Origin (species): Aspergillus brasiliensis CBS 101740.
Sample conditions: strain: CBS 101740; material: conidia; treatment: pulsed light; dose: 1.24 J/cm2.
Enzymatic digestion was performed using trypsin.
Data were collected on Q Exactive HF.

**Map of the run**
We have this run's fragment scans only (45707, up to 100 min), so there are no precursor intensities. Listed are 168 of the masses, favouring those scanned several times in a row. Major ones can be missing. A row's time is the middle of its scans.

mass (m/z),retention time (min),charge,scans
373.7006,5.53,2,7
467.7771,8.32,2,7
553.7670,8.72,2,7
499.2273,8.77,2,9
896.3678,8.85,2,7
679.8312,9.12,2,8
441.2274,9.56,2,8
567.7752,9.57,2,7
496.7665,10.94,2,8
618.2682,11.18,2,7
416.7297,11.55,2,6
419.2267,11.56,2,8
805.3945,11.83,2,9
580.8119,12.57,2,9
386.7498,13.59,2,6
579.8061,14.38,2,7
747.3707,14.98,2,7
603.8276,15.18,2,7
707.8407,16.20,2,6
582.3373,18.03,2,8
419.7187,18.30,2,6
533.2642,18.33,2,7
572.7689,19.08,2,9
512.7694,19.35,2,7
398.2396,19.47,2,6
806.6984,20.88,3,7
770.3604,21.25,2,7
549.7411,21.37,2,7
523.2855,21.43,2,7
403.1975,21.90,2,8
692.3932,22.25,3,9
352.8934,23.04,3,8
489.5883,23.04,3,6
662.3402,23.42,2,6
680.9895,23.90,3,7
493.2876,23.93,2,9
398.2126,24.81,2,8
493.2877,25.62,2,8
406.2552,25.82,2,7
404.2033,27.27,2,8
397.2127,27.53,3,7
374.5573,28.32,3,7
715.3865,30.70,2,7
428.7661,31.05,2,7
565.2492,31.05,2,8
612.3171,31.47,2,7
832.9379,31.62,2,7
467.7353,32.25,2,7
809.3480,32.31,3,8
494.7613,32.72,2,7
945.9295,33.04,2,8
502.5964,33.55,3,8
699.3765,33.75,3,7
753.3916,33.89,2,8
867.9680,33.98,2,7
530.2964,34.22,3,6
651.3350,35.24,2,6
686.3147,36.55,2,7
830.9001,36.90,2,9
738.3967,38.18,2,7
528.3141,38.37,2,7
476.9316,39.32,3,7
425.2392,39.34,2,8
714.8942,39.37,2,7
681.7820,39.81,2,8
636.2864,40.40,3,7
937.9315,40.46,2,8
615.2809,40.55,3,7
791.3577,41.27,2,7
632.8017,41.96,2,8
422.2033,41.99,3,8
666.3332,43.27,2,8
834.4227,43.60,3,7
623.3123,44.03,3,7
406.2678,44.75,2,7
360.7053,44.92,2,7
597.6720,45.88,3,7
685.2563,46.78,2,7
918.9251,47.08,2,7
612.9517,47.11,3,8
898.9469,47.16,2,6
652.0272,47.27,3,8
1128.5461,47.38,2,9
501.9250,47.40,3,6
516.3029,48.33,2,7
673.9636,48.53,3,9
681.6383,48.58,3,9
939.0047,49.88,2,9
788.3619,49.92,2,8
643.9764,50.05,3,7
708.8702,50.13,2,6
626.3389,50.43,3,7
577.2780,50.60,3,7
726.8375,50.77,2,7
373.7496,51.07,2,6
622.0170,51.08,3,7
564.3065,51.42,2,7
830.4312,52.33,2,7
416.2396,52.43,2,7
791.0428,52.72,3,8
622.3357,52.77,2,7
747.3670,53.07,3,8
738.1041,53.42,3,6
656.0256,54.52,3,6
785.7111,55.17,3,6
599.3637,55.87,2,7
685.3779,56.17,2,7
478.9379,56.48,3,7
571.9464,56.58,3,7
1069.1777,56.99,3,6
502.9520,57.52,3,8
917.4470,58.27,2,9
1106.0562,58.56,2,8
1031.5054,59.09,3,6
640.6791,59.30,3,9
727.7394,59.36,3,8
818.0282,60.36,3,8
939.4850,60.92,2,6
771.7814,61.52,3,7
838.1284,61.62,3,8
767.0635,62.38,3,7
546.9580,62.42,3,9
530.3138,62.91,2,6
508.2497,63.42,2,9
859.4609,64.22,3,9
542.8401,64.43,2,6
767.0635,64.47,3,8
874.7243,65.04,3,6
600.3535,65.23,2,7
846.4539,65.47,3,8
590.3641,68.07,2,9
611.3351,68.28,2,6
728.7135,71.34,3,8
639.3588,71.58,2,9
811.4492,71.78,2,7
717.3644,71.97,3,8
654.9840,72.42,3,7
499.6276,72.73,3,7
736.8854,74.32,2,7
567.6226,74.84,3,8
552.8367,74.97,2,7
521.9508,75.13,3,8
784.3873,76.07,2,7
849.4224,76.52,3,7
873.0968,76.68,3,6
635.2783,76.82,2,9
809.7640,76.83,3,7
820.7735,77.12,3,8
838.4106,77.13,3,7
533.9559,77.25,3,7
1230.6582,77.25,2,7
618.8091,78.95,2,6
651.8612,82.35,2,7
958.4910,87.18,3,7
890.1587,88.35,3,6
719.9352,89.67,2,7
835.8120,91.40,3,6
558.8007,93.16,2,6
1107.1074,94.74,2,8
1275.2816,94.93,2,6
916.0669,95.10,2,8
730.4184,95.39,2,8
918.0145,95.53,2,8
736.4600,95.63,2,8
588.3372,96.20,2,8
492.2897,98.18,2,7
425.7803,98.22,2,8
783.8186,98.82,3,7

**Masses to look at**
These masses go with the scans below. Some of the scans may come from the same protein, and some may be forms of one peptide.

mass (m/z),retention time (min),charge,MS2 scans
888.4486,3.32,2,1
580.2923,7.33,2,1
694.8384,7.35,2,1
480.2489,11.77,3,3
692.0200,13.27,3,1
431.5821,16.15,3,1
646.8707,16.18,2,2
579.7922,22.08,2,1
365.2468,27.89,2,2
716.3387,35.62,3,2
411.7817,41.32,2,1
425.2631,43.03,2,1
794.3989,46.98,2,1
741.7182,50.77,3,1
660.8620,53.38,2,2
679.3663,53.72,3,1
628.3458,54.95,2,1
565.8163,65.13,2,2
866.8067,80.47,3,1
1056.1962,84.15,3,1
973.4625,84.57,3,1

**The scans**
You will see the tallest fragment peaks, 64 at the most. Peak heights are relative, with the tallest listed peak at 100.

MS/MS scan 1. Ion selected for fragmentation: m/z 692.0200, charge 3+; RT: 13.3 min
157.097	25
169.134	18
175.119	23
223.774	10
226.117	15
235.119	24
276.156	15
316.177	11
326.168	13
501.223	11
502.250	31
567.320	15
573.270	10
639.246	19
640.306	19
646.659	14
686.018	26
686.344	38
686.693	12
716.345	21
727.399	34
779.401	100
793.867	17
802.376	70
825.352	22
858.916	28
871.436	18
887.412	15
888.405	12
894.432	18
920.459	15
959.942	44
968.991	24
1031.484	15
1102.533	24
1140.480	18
Fragment assignments:
* 276.16 = y2
* 502.25 = y4
* 727.40 = y6
* 920.46 = y16++
* 968.99 = y17++
* 235.12 = b2
* 316.18 = b3-H2O
* 887.41 = b8-H2O
* 686.02 = prec-H2O+++
* 686.34 = prec-NH3+++
Possible peptides:
1. HPVELAEEEANKPKPEEK (fairly confident)

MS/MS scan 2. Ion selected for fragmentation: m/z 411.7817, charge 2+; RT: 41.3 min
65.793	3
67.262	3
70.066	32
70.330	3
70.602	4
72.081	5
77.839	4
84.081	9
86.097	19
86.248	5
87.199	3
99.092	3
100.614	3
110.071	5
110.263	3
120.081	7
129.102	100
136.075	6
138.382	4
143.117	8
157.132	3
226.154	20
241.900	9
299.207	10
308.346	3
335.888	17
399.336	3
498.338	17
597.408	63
Fragment assignments: none made
Possible peptides: not identified

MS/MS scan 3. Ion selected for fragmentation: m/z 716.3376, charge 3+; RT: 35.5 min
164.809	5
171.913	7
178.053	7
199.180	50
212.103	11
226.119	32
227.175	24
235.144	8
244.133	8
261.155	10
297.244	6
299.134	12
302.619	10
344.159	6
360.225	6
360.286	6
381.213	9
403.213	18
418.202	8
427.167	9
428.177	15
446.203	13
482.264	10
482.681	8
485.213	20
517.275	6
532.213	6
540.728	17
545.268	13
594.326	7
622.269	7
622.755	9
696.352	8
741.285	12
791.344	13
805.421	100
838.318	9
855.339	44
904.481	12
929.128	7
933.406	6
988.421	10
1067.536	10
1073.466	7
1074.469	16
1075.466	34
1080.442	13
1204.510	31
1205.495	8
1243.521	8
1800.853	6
Fragment assignments:
* 261.16 = y2
* 360.23 = y3
* 594.33 = y5
* 805.42 = y7
* 403.21 = y7++
* 904.48 = y8
* 1067.54 = y9
* 741.29 = b7
* 855.34 = b8
* 428.18 = b8++
* 1080.44 = b10
* 540.73 = b10++
* 1243.52 = b11
* 622.27 = b11++
* 244.13 = y2-NH3
* 791.34 = b8-CH4SO
* 838.32 = b8-NH3
* 532.21 = b10-NH3++
* 212.10 = NP internal
* 226.12 = PQ internal
* 299.13 = PNS internal
* 446.20 = PNSF internal
* 545.27 = PNSFV internal
Possible peptides:
1. VDANHGM(ox)NPQYVPNSFVNK (fairly confident)

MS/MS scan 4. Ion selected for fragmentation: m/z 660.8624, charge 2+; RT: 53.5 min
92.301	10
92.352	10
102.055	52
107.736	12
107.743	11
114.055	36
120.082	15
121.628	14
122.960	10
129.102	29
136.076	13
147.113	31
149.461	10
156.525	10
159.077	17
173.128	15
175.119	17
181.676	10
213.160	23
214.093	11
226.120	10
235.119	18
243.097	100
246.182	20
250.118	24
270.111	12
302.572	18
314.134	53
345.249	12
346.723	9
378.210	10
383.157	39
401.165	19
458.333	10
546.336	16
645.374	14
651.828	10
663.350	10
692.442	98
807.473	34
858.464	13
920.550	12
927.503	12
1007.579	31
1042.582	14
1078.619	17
Fragment assignments:
* 147.11 = y1
* 246.18 = y2
* 345.25 = y3
* 458.33 = y4
* 692.44 = y6
* 346.72 = y6++
* 807.47 = y7
* 920.55 = y8
* 1007.58 = y9
* 1078.62 = y10
* 114.06 = b1
* 243.10 = b2
* 314.13 = b3
* 401.17 = b4
* 129.10 = y1-H2O
* 383.16 = b4-H2O
* 159.08 = AS internal
* 213.16 = LV internal
* 235.12 = PH internal
* 546.34 = PHLVV internal
* 102.06 = imm E
Possible peptides:
1. (ac)-AEASIDPHLVVK (confident)

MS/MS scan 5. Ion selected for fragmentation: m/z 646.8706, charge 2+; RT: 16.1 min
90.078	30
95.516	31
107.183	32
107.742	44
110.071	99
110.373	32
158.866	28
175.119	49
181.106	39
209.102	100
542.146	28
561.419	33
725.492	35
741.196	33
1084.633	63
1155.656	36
Fragment assignments:
* 175.12 = y1
* 725.49 = y6
* 1084.63 = y9
* 1155.66 = y10
* 209.10 = b2
* 181.11 = a2
* 110.07 = imm H
Possible peptides:
1. HAEETPLVLKR (fairly confident)

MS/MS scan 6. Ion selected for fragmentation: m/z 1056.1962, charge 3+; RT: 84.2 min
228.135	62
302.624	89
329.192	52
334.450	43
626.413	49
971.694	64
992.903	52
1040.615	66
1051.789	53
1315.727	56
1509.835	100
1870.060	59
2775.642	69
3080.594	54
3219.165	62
Fragment assignments:
* 626.41 = y6
* 1040.62 = y10
* 1509.84 = y15
* 228.14 = b2
* 1870.06 = y18-H2O
Possible peptides:
1. NLDDFEFSFYHQIPVDGTVVESPILGVK picked at isotope +1 (tentative)

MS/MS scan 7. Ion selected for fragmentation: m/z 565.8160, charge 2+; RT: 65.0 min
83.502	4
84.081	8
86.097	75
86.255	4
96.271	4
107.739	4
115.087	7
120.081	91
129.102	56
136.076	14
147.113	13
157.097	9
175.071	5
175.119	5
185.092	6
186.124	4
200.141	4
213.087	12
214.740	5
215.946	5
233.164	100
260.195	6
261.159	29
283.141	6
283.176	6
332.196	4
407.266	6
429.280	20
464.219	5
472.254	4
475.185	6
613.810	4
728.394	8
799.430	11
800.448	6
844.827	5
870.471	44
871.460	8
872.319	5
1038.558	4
Fragment assignments:
* 147.11 = y1
* 260.20 = y2
* 407.27 = y3
* 283.18 = y5++
* 728.39 = y6
* 799.43 = y7
* 870.47 = y8
* 261.16 = b2
* 332.20 = b3
* 129.10 = y1-H2O
* 233.16 = a2
* 84.08 = imm K-NH3
* 86.10 = imm L/I
* 120.08 = imm F
* 136.08 = imm Y
Possible peptides:
1. FIAAYSAFLK (confident)

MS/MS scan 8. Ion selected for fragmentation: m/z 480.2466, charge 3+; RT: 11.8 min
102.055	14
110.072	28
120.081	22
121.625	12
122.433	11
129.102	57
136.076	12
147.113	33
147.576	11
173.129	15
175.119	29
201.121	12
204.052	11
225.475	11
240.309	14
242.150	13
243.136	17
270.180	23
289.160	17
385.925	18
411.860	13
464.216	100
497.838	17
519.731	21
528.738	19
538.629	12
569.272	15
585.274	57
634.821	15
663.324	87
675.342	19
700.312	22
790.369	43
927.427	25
Fragment assignments:
* 175.12 = y1
* 289.16 = y3
* 675.34 = y6
* 790.37 = y7
* 927.43 = y8
* 464.22 = y8++
* 528.74 = y9++
* 585.27 = y10++
* 634.82 = y11++
* 663.32 = y12++
* 270.18 = b3
* 519.73 = y9-H2O++
* 243.14 = LE internal
* 102.06 = imm E
* 110.07 = imm H
Possible peptides:
1. IGVLEHDEEKGGR (confident)

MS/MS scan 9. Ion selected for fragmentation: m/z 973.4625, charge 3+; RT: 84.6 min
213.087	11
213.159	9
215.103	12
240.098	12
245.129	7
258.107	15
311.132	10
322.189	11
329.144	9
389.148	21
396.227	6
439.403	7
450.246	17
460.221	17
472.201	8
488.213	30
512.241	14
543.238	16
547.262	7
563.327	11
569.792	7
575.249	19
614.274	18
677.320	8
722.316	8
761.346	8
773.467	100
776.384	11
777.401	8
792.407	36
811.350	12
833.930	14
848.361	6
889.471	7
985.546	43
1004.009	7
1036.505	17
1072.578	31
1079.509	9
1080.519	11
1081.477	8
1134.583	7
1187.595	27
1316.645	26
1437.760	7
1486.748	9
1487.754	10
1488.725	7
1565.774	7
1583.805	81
Fragment assignments:
* 322.19 = y2
* 450.25 = y3
* 563.33 = y4
* 773.47 = y6
* 985.55 = y8
* 1072.58 = y9
* 1187.60 = y10
* 1316.65 = y11
* 1486.75 = y13
* 1583.81 = y14
* 792.41 = y14++
* 1079.51 = y20++
* 215.10 = b2
* 472.20 = b4
* 543.24 = b5
* 614.27 = b6
* 761.35 = b7
* 1565.77 = y14-H2O
* 213.09 = PD internal
* 240.10 = EQ-H2O internal
* 258.11 = EQ internal
* 311.13 = EQA-H2O internal
* 329.14 = EQA internal
* 389.15 = PGSM(ox) internal
* 1487.75 = y13 isotope
Possible peptides:
1. DVEQAAFSPGSM(ox)VPGIEDSPDPLLQFR (fairly confident)

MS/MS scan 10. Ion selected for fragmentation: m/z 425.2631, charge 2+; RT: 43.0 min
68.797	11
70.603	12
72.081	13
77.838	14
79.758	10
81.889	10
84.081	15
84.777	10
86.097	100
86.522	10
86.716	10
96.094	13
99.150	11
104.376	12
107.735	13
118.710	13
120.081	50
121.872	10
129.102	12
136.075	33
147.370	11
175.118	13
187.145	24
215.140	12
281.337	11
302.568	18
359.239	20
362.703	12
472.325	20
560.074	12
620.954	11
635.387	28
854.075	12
Fragment assignments:
* 175.12 = y1
* 359.24 = y3
* 472.33 = y4
* 635.39 = y5
* 215.14 = b2
* 187.15 = a2
* 86.10 = imm L/I
* 136.08 = imm Y
Possible peptides:
1. LTYIALR (fairly confident)

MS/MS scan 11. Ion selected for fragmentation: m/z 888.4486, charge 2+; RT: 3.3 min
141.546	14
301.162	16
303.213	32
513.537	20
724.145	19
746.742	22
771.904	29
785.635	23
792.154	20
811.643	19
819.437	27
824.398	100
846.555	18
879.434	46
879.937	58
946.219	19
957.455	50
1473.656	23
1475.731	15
Fragment assignments:
* 303.21 = y2
* 819.44 = y8
* 1475.73 = y14
* 301.16 = b3
* 957.46 = b9
* 1473.66 = b15
* 879.43 = prec-H2O++
* 879.94 = prec-NH3++
Possible peptides:
1. GSRPAHHVDASGSVDRK (tentative)

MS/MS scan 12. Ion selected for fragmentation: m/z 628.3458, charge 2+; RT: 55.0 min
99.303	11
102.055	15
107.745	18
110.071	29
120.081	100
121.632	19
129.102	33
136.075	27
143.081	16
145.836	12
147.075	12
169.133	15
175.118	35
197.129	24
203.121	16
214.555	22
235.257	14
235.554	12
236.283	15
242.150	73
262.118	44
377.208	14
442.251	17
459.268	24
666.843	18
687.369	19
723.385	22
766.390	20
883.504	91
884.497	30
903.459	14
Fragment assignments:
* 175.12 = y1
* 459.27 = y4
* 687.37 = y6
* 883.50 = y8
* 442.25 = y8++
* 143.08 = b2
* 242.15 = b3
Possible peptides:
1. AAVMPVLDVGQR (confident)

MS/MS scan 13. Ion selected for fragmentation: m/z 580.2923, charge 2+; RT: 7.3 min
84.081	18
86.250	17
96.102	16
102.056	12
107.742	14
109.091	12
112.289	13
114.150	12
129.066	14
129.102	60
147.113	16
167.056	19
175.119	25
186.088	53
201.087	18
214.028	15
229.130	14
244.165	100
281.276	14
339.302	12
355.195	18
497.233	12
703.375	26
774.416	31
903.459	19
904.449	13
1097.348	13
Fragment assignments:
* 147.11 = y1
* 244.17 = y2
* 703.38 = y6
* 774.42 = y7
* 903.46 = y8
* 129.07 = b2
* 186.09 = b3
* 129.10 = y1-H2O
* 355.20 = y3-H2O
* 201.09 = AE internal
* 84.08 = imm K-NH3
* 102.06 = imm E
Possible peptides:
1. AGGAEAAMKEPK (confident)

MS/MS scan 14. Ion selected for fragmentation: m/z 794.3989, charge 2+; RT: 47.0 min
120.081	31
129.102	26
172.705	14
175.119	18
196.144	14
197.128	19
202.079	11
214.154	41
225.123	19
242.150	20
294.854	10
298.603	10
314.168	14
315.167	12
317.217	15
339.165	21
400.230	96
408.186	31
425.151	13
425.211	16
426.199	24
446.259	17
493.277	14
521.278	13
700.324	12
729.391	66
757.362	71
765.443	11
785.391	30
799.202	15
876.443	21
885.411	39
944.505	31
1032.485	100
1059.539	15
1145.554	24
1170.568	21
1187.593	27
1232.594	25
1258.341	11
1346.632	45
Fragment assignments:
* 175.12 = y1
* 400.23 = y4
* 700.32 = y7
* 757.36 = y8
* 885.41 = y9
* 1032.49 = y10
* 1145.55 = y11
* 1232.59 = y12
* 1346.63 = y13
* 242.15 = b2
* 225.12 = b2-NH3
* 339.17 = b3-NH3
* 425.21 = b4-H2O
* 426.20 = b4-NH3
* 1170.57 = b11-H2O
* 214.15 = a2
* 785.39 = prec-H2O++
* 315.17 = LNS internal
* 120.08 = imm F
Possible peptides:
1. QLNSLFQGANDGPAR (confident)
Likely also present: DSAQQDGQEALEGLK/2 at m/z 794.87, with y3 317.22, y4 446.26, y9 944.51, y11 1187.59

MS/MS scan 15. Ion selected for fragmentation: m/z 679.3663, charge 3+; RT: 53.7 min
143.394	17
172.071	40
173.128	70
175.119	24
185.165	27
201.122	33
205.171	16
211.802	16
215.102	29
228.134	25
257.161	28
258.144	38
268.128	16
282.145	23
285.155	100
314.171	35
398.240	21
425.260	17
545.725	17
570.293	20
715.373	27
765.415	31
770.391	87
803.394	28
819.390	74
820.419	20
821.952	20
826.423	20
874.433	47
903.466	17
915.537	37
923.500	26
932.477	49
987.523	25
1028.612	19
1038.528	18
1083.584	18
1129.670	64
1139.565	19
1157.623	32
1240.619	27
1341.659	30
Fragment assignments:
* 175.12 = y1
* 425.26 = y3
* 923.50 = y7
* 1038.53 = y8
* 1139.57 = y9
* 570.29 = y9++
* 1240.62 = y10
* 1341.66 = y11
* 770.39 = y13++
* 172.07 = b2
* 285.16 = b3
* 398.24 = b4
* 268.13 = b3-NH3
* 257.16 = a3
Possible peptides:
1. NGLLVPTTTTDQELQHLR (confident)
Likely also present: SIGLIAHYLDQK/2 at m/z 679.38, with b2 201.12, b3 258.14, y7 874.43, y8 987.52, b10 1083.58, y10 1157.62

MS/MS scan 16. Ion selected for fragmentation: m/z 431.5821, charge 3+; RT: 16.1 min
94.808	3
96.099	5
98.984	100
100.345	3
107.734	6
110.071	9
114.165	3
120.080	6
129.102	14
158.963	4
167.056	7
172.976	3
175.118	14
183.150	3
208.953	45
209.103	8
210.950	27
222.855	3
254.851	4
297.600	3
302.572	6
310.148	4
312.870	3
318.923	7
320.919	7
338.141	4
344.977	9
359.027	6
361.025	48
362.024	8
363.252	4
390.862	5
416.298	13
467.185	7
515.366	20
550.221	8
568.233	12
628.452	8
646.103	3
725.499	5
Same neutral mass as scan 5, at another charge and at about the same time. Recurring here: that scan's b2, y1 and y6.
Fragment assignments:
* 175.12 = y1
* 416.30 = y3
* 515.37 = y4
* 628.45 = y5
* 725.50 = y6
* 363.25 = y6++
* 209.10 = b2
* 338.14 = b3
* 467.19 = b4
* 568.23 = b5
* 550.22 = b5-H2O
* 310.15 = a3
* 110.07 = imm H
Possible peptides:
1. HAEETPLVLKR (confident)

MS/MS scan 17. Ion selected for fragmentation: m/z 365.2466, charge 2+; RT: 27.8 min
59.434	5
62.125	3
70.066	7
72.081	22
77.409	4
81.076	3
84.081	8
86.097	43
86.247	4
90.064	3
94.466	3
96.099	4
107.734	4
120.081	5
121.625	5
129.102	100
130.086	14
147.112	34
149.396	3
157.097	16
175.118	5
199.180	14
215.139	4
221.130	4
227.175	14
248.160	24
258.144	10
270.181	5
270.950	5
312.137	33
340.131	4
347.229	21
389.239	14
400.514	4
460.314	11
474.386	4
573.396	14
Fragment assignments:
* 147.11 = y1
* 248.16 = y2
* 347.23 = y3
* 460.31 = y4
* 573.40 = y5
* 157.10 = b2
* 270.18 = b3
* 130.09 = y1-NH3
* 129.10 = a2
* 199.18 = LI-CO internal
* 227.18 = LI internal
* 72.08 = imm V
* 84.08 = imm K-NH3
* 86.10 = imm L/I
Possible peptides:
1. GVLIVTK (confident)

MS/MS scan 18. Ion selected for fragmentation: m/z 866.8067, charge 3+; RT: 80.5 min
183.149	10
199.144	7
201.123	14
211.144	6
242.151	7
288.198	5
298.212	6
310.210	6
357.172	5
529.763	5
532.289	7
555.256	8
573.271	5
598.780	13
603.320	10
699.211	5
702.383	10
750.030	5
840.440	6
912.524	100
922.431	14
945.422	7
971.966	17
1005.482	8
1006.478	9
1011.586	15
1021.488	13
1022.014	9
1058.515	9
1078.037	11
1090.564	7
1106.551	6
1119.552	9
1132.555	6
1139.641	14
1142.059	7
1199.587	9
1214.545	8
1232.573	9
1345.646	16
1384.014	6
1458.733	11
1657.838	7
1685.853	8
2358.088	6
Fragment assignments:
* 532.29 = y5
* 603.32 = y6
* 702.38 = y7
* 912.52 = y9
* 1011.59 = y10
* 1139.64 = y11
* 945.42 = b8
* 1058.52 = b9
* 529.76 = b9++
* 573.27 = b10++
* 1232.57 = b11
* 1345.65 = b12
* 1458.73 = b13
* 1685.85 = b15
* 1214.55 = b11-H2O
* 183.15 = PL-CO internal
* 201.12 = SI internal
* 211.14 = PL internal
* 242.15 = LQ internal
* 310.21 = VPL internal
Possible peptides:
1. TSIRDQDELSSLLQVPLVAGSVNR picked at isotope +1 (fairly confident)

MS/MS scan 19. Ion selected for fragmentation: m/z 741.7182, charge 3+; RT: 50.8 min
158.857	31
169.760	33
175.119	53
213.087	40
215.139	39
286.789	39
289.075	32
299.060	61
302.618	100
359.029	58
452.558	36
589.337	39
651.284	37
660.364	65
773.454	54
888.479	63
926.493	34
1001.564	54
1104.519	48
Fragment assignments:
* 175.12 = y1
* 589.34 = y5
* 660.36 = y6
* 773.45 = y7
* 888.48 = y8
* 1001.56 = y9
* 651.28 = b6
Possible peptides:
1. ANNHDVSKQDLLDLAVVSER (fairly confident)

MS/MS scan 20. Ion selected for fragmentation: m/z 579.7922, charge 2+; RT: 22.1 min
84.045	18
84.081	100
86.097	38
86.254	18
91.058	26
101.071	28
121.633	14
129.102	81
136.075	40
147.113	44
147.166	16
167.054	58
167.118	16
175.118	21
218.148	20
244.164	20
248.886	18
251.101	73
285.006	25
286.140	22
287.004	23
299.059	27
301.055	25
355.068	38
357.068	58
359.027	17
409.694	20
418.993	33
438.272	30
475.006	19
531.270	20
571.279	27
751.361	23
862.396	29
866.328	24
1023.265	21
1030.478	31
Fragment assignments:
* 147.11 = y1
* 218.15 = y2
* 862.40 = y7
* 1030.48 = y9
* 129.10 = y1-H2O
* 571.28 = prec-NH3++
* 84.05 = imm E-H2O
* 84.08 = imm K-NH3
Possible peptides:
1. KPADWVDEAK (fairly confident)

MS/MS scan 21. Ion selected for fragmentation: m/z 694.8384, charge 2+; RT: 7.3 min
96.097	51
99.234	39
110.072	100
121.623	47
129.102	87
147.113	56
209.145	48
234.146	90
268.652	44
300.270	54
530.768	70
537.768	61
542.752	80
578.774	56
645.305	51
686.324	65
Fragment assignments: none made
Possible peptides: unassigned

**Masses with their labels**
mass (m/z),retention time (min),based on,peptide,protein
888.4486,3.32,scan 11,GSRPAHHVDASGSVDRK (uncertain),"40S ribosomal protein S19 (A0A1L9UFX8), if the peptide is right"
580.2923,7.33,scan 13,AGGAEAAMKEPK,Catalase core domain-containing protein (A0A1L9UDN4)
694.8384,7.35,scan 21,unassigned,-
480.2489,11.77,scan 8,IGVLEHDEEKGGR,40S ribosomal protein S19 (A0A1L9UFX8)
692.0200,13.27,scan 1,HPVELAEEEANKPKPEEK,Calnexin (A0A1L9USY7)
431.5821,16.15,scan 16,HAEETPLVLKR,26S proteasome regulatory subunit RPN2 (A0A1L9UHK3)
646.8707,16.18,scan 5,HAEETPLVLKR,26S proteasome regulatory subunit RPN2 (A0A1L9UHK3)
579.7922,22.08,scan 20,KPADWVDEAK,Calnexin (A0A1L9USY7)
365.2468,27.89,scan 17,GVLIVTK,Uncharacterized protein (A0A1L9U7X2)
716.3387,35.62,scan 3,VDANHGM(ox)NPQYVPNSFVNK,Catalase core domain-containing protein (A0A1L9UDN4)
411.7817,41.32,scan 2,unassigned,-
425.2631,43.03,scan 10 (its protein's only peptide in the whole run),LTYIALR,Uncharacterized protein (A0A1L9UAT3) (rests on one peptide)
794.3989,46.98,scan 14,QLNSLFQGANDGPAR,Catalase core domain-containing protein (A0A1L9UDN4)
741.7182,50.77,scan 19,ANNHDVSKQDLLDLAVVSER,Galactokinase (A0A1L9UJQ8)
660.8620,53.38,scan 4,(ac)-AEASIDPHLVVK,Uncharacterized protein (A0A1L9U7X2)
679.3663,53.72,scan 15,NGLLVPTTTTDQELQHLR,TIF6
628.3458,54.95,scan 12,AAVMPVLDVGQR,"NADH-ubiquinone oxidoreductase 24 kDa subunit, mitochondrial (A0A1L9U6M5)"
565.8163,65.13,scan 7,FIAAYSAFLK,40S ribosomal protein S19 (A0A1L9UFX8)
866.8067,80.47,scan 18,TSIRDQDELSSLLQVPLVAGSVNR picked at isotope +1,TIF6
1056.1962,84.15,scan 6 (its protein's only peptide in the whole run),NLDDFEFSFYHQIPVDGTVVESPILGVK picked at isotope +1 (uncertain),"Uncharacterized protein (A0A1L9URW7), if the peptide is right (rests on one peptide)"
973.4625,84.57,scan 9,DVEQAAFSPGSM(ox)VPGIEDSPDPLLQFR,Catalase core domain-containing protein (A0A1L9UDN4)

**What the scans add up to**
- Scans 1 and 20: 2 peptides of Calnexin (ASPBRDRAFT_27695, A0A1L9USY7). These scans cover residues 262-271 and 438-455 of its 564 residues.
- Scans 3, 9, 13 and 14: 4 peptides of Catalase core domain-containing protein (ASPBRDRAFT_208500, A0A1L9UDN4). These scans cover residues 24-38, 342-368, 409-427 and 531-542 of its 566 residues.
- Scans 4 and 17: 2 peptides of Uncharacterized protein (ASPBRDRAFT_78426, A0A1L9U7X2). These scans cover residues 2-13 and 154-160 of its 306 residues.
- Scans 7 and 8: 2 peptides of 40S ribosomal protein S19 (ASPBRDRAFT_129408, A0A1L9UFX8). These scans cover residues 14-23 and 110-122 of its 147 residues. Scan 11 may belong here too.
- Scans 15 and 18: 2 peptides of Eukaryotic translation initiation factor 6 (TIF6, A0A1L9UAM3). These scans cover residues 68-85 and 165-188 of its 247 residues.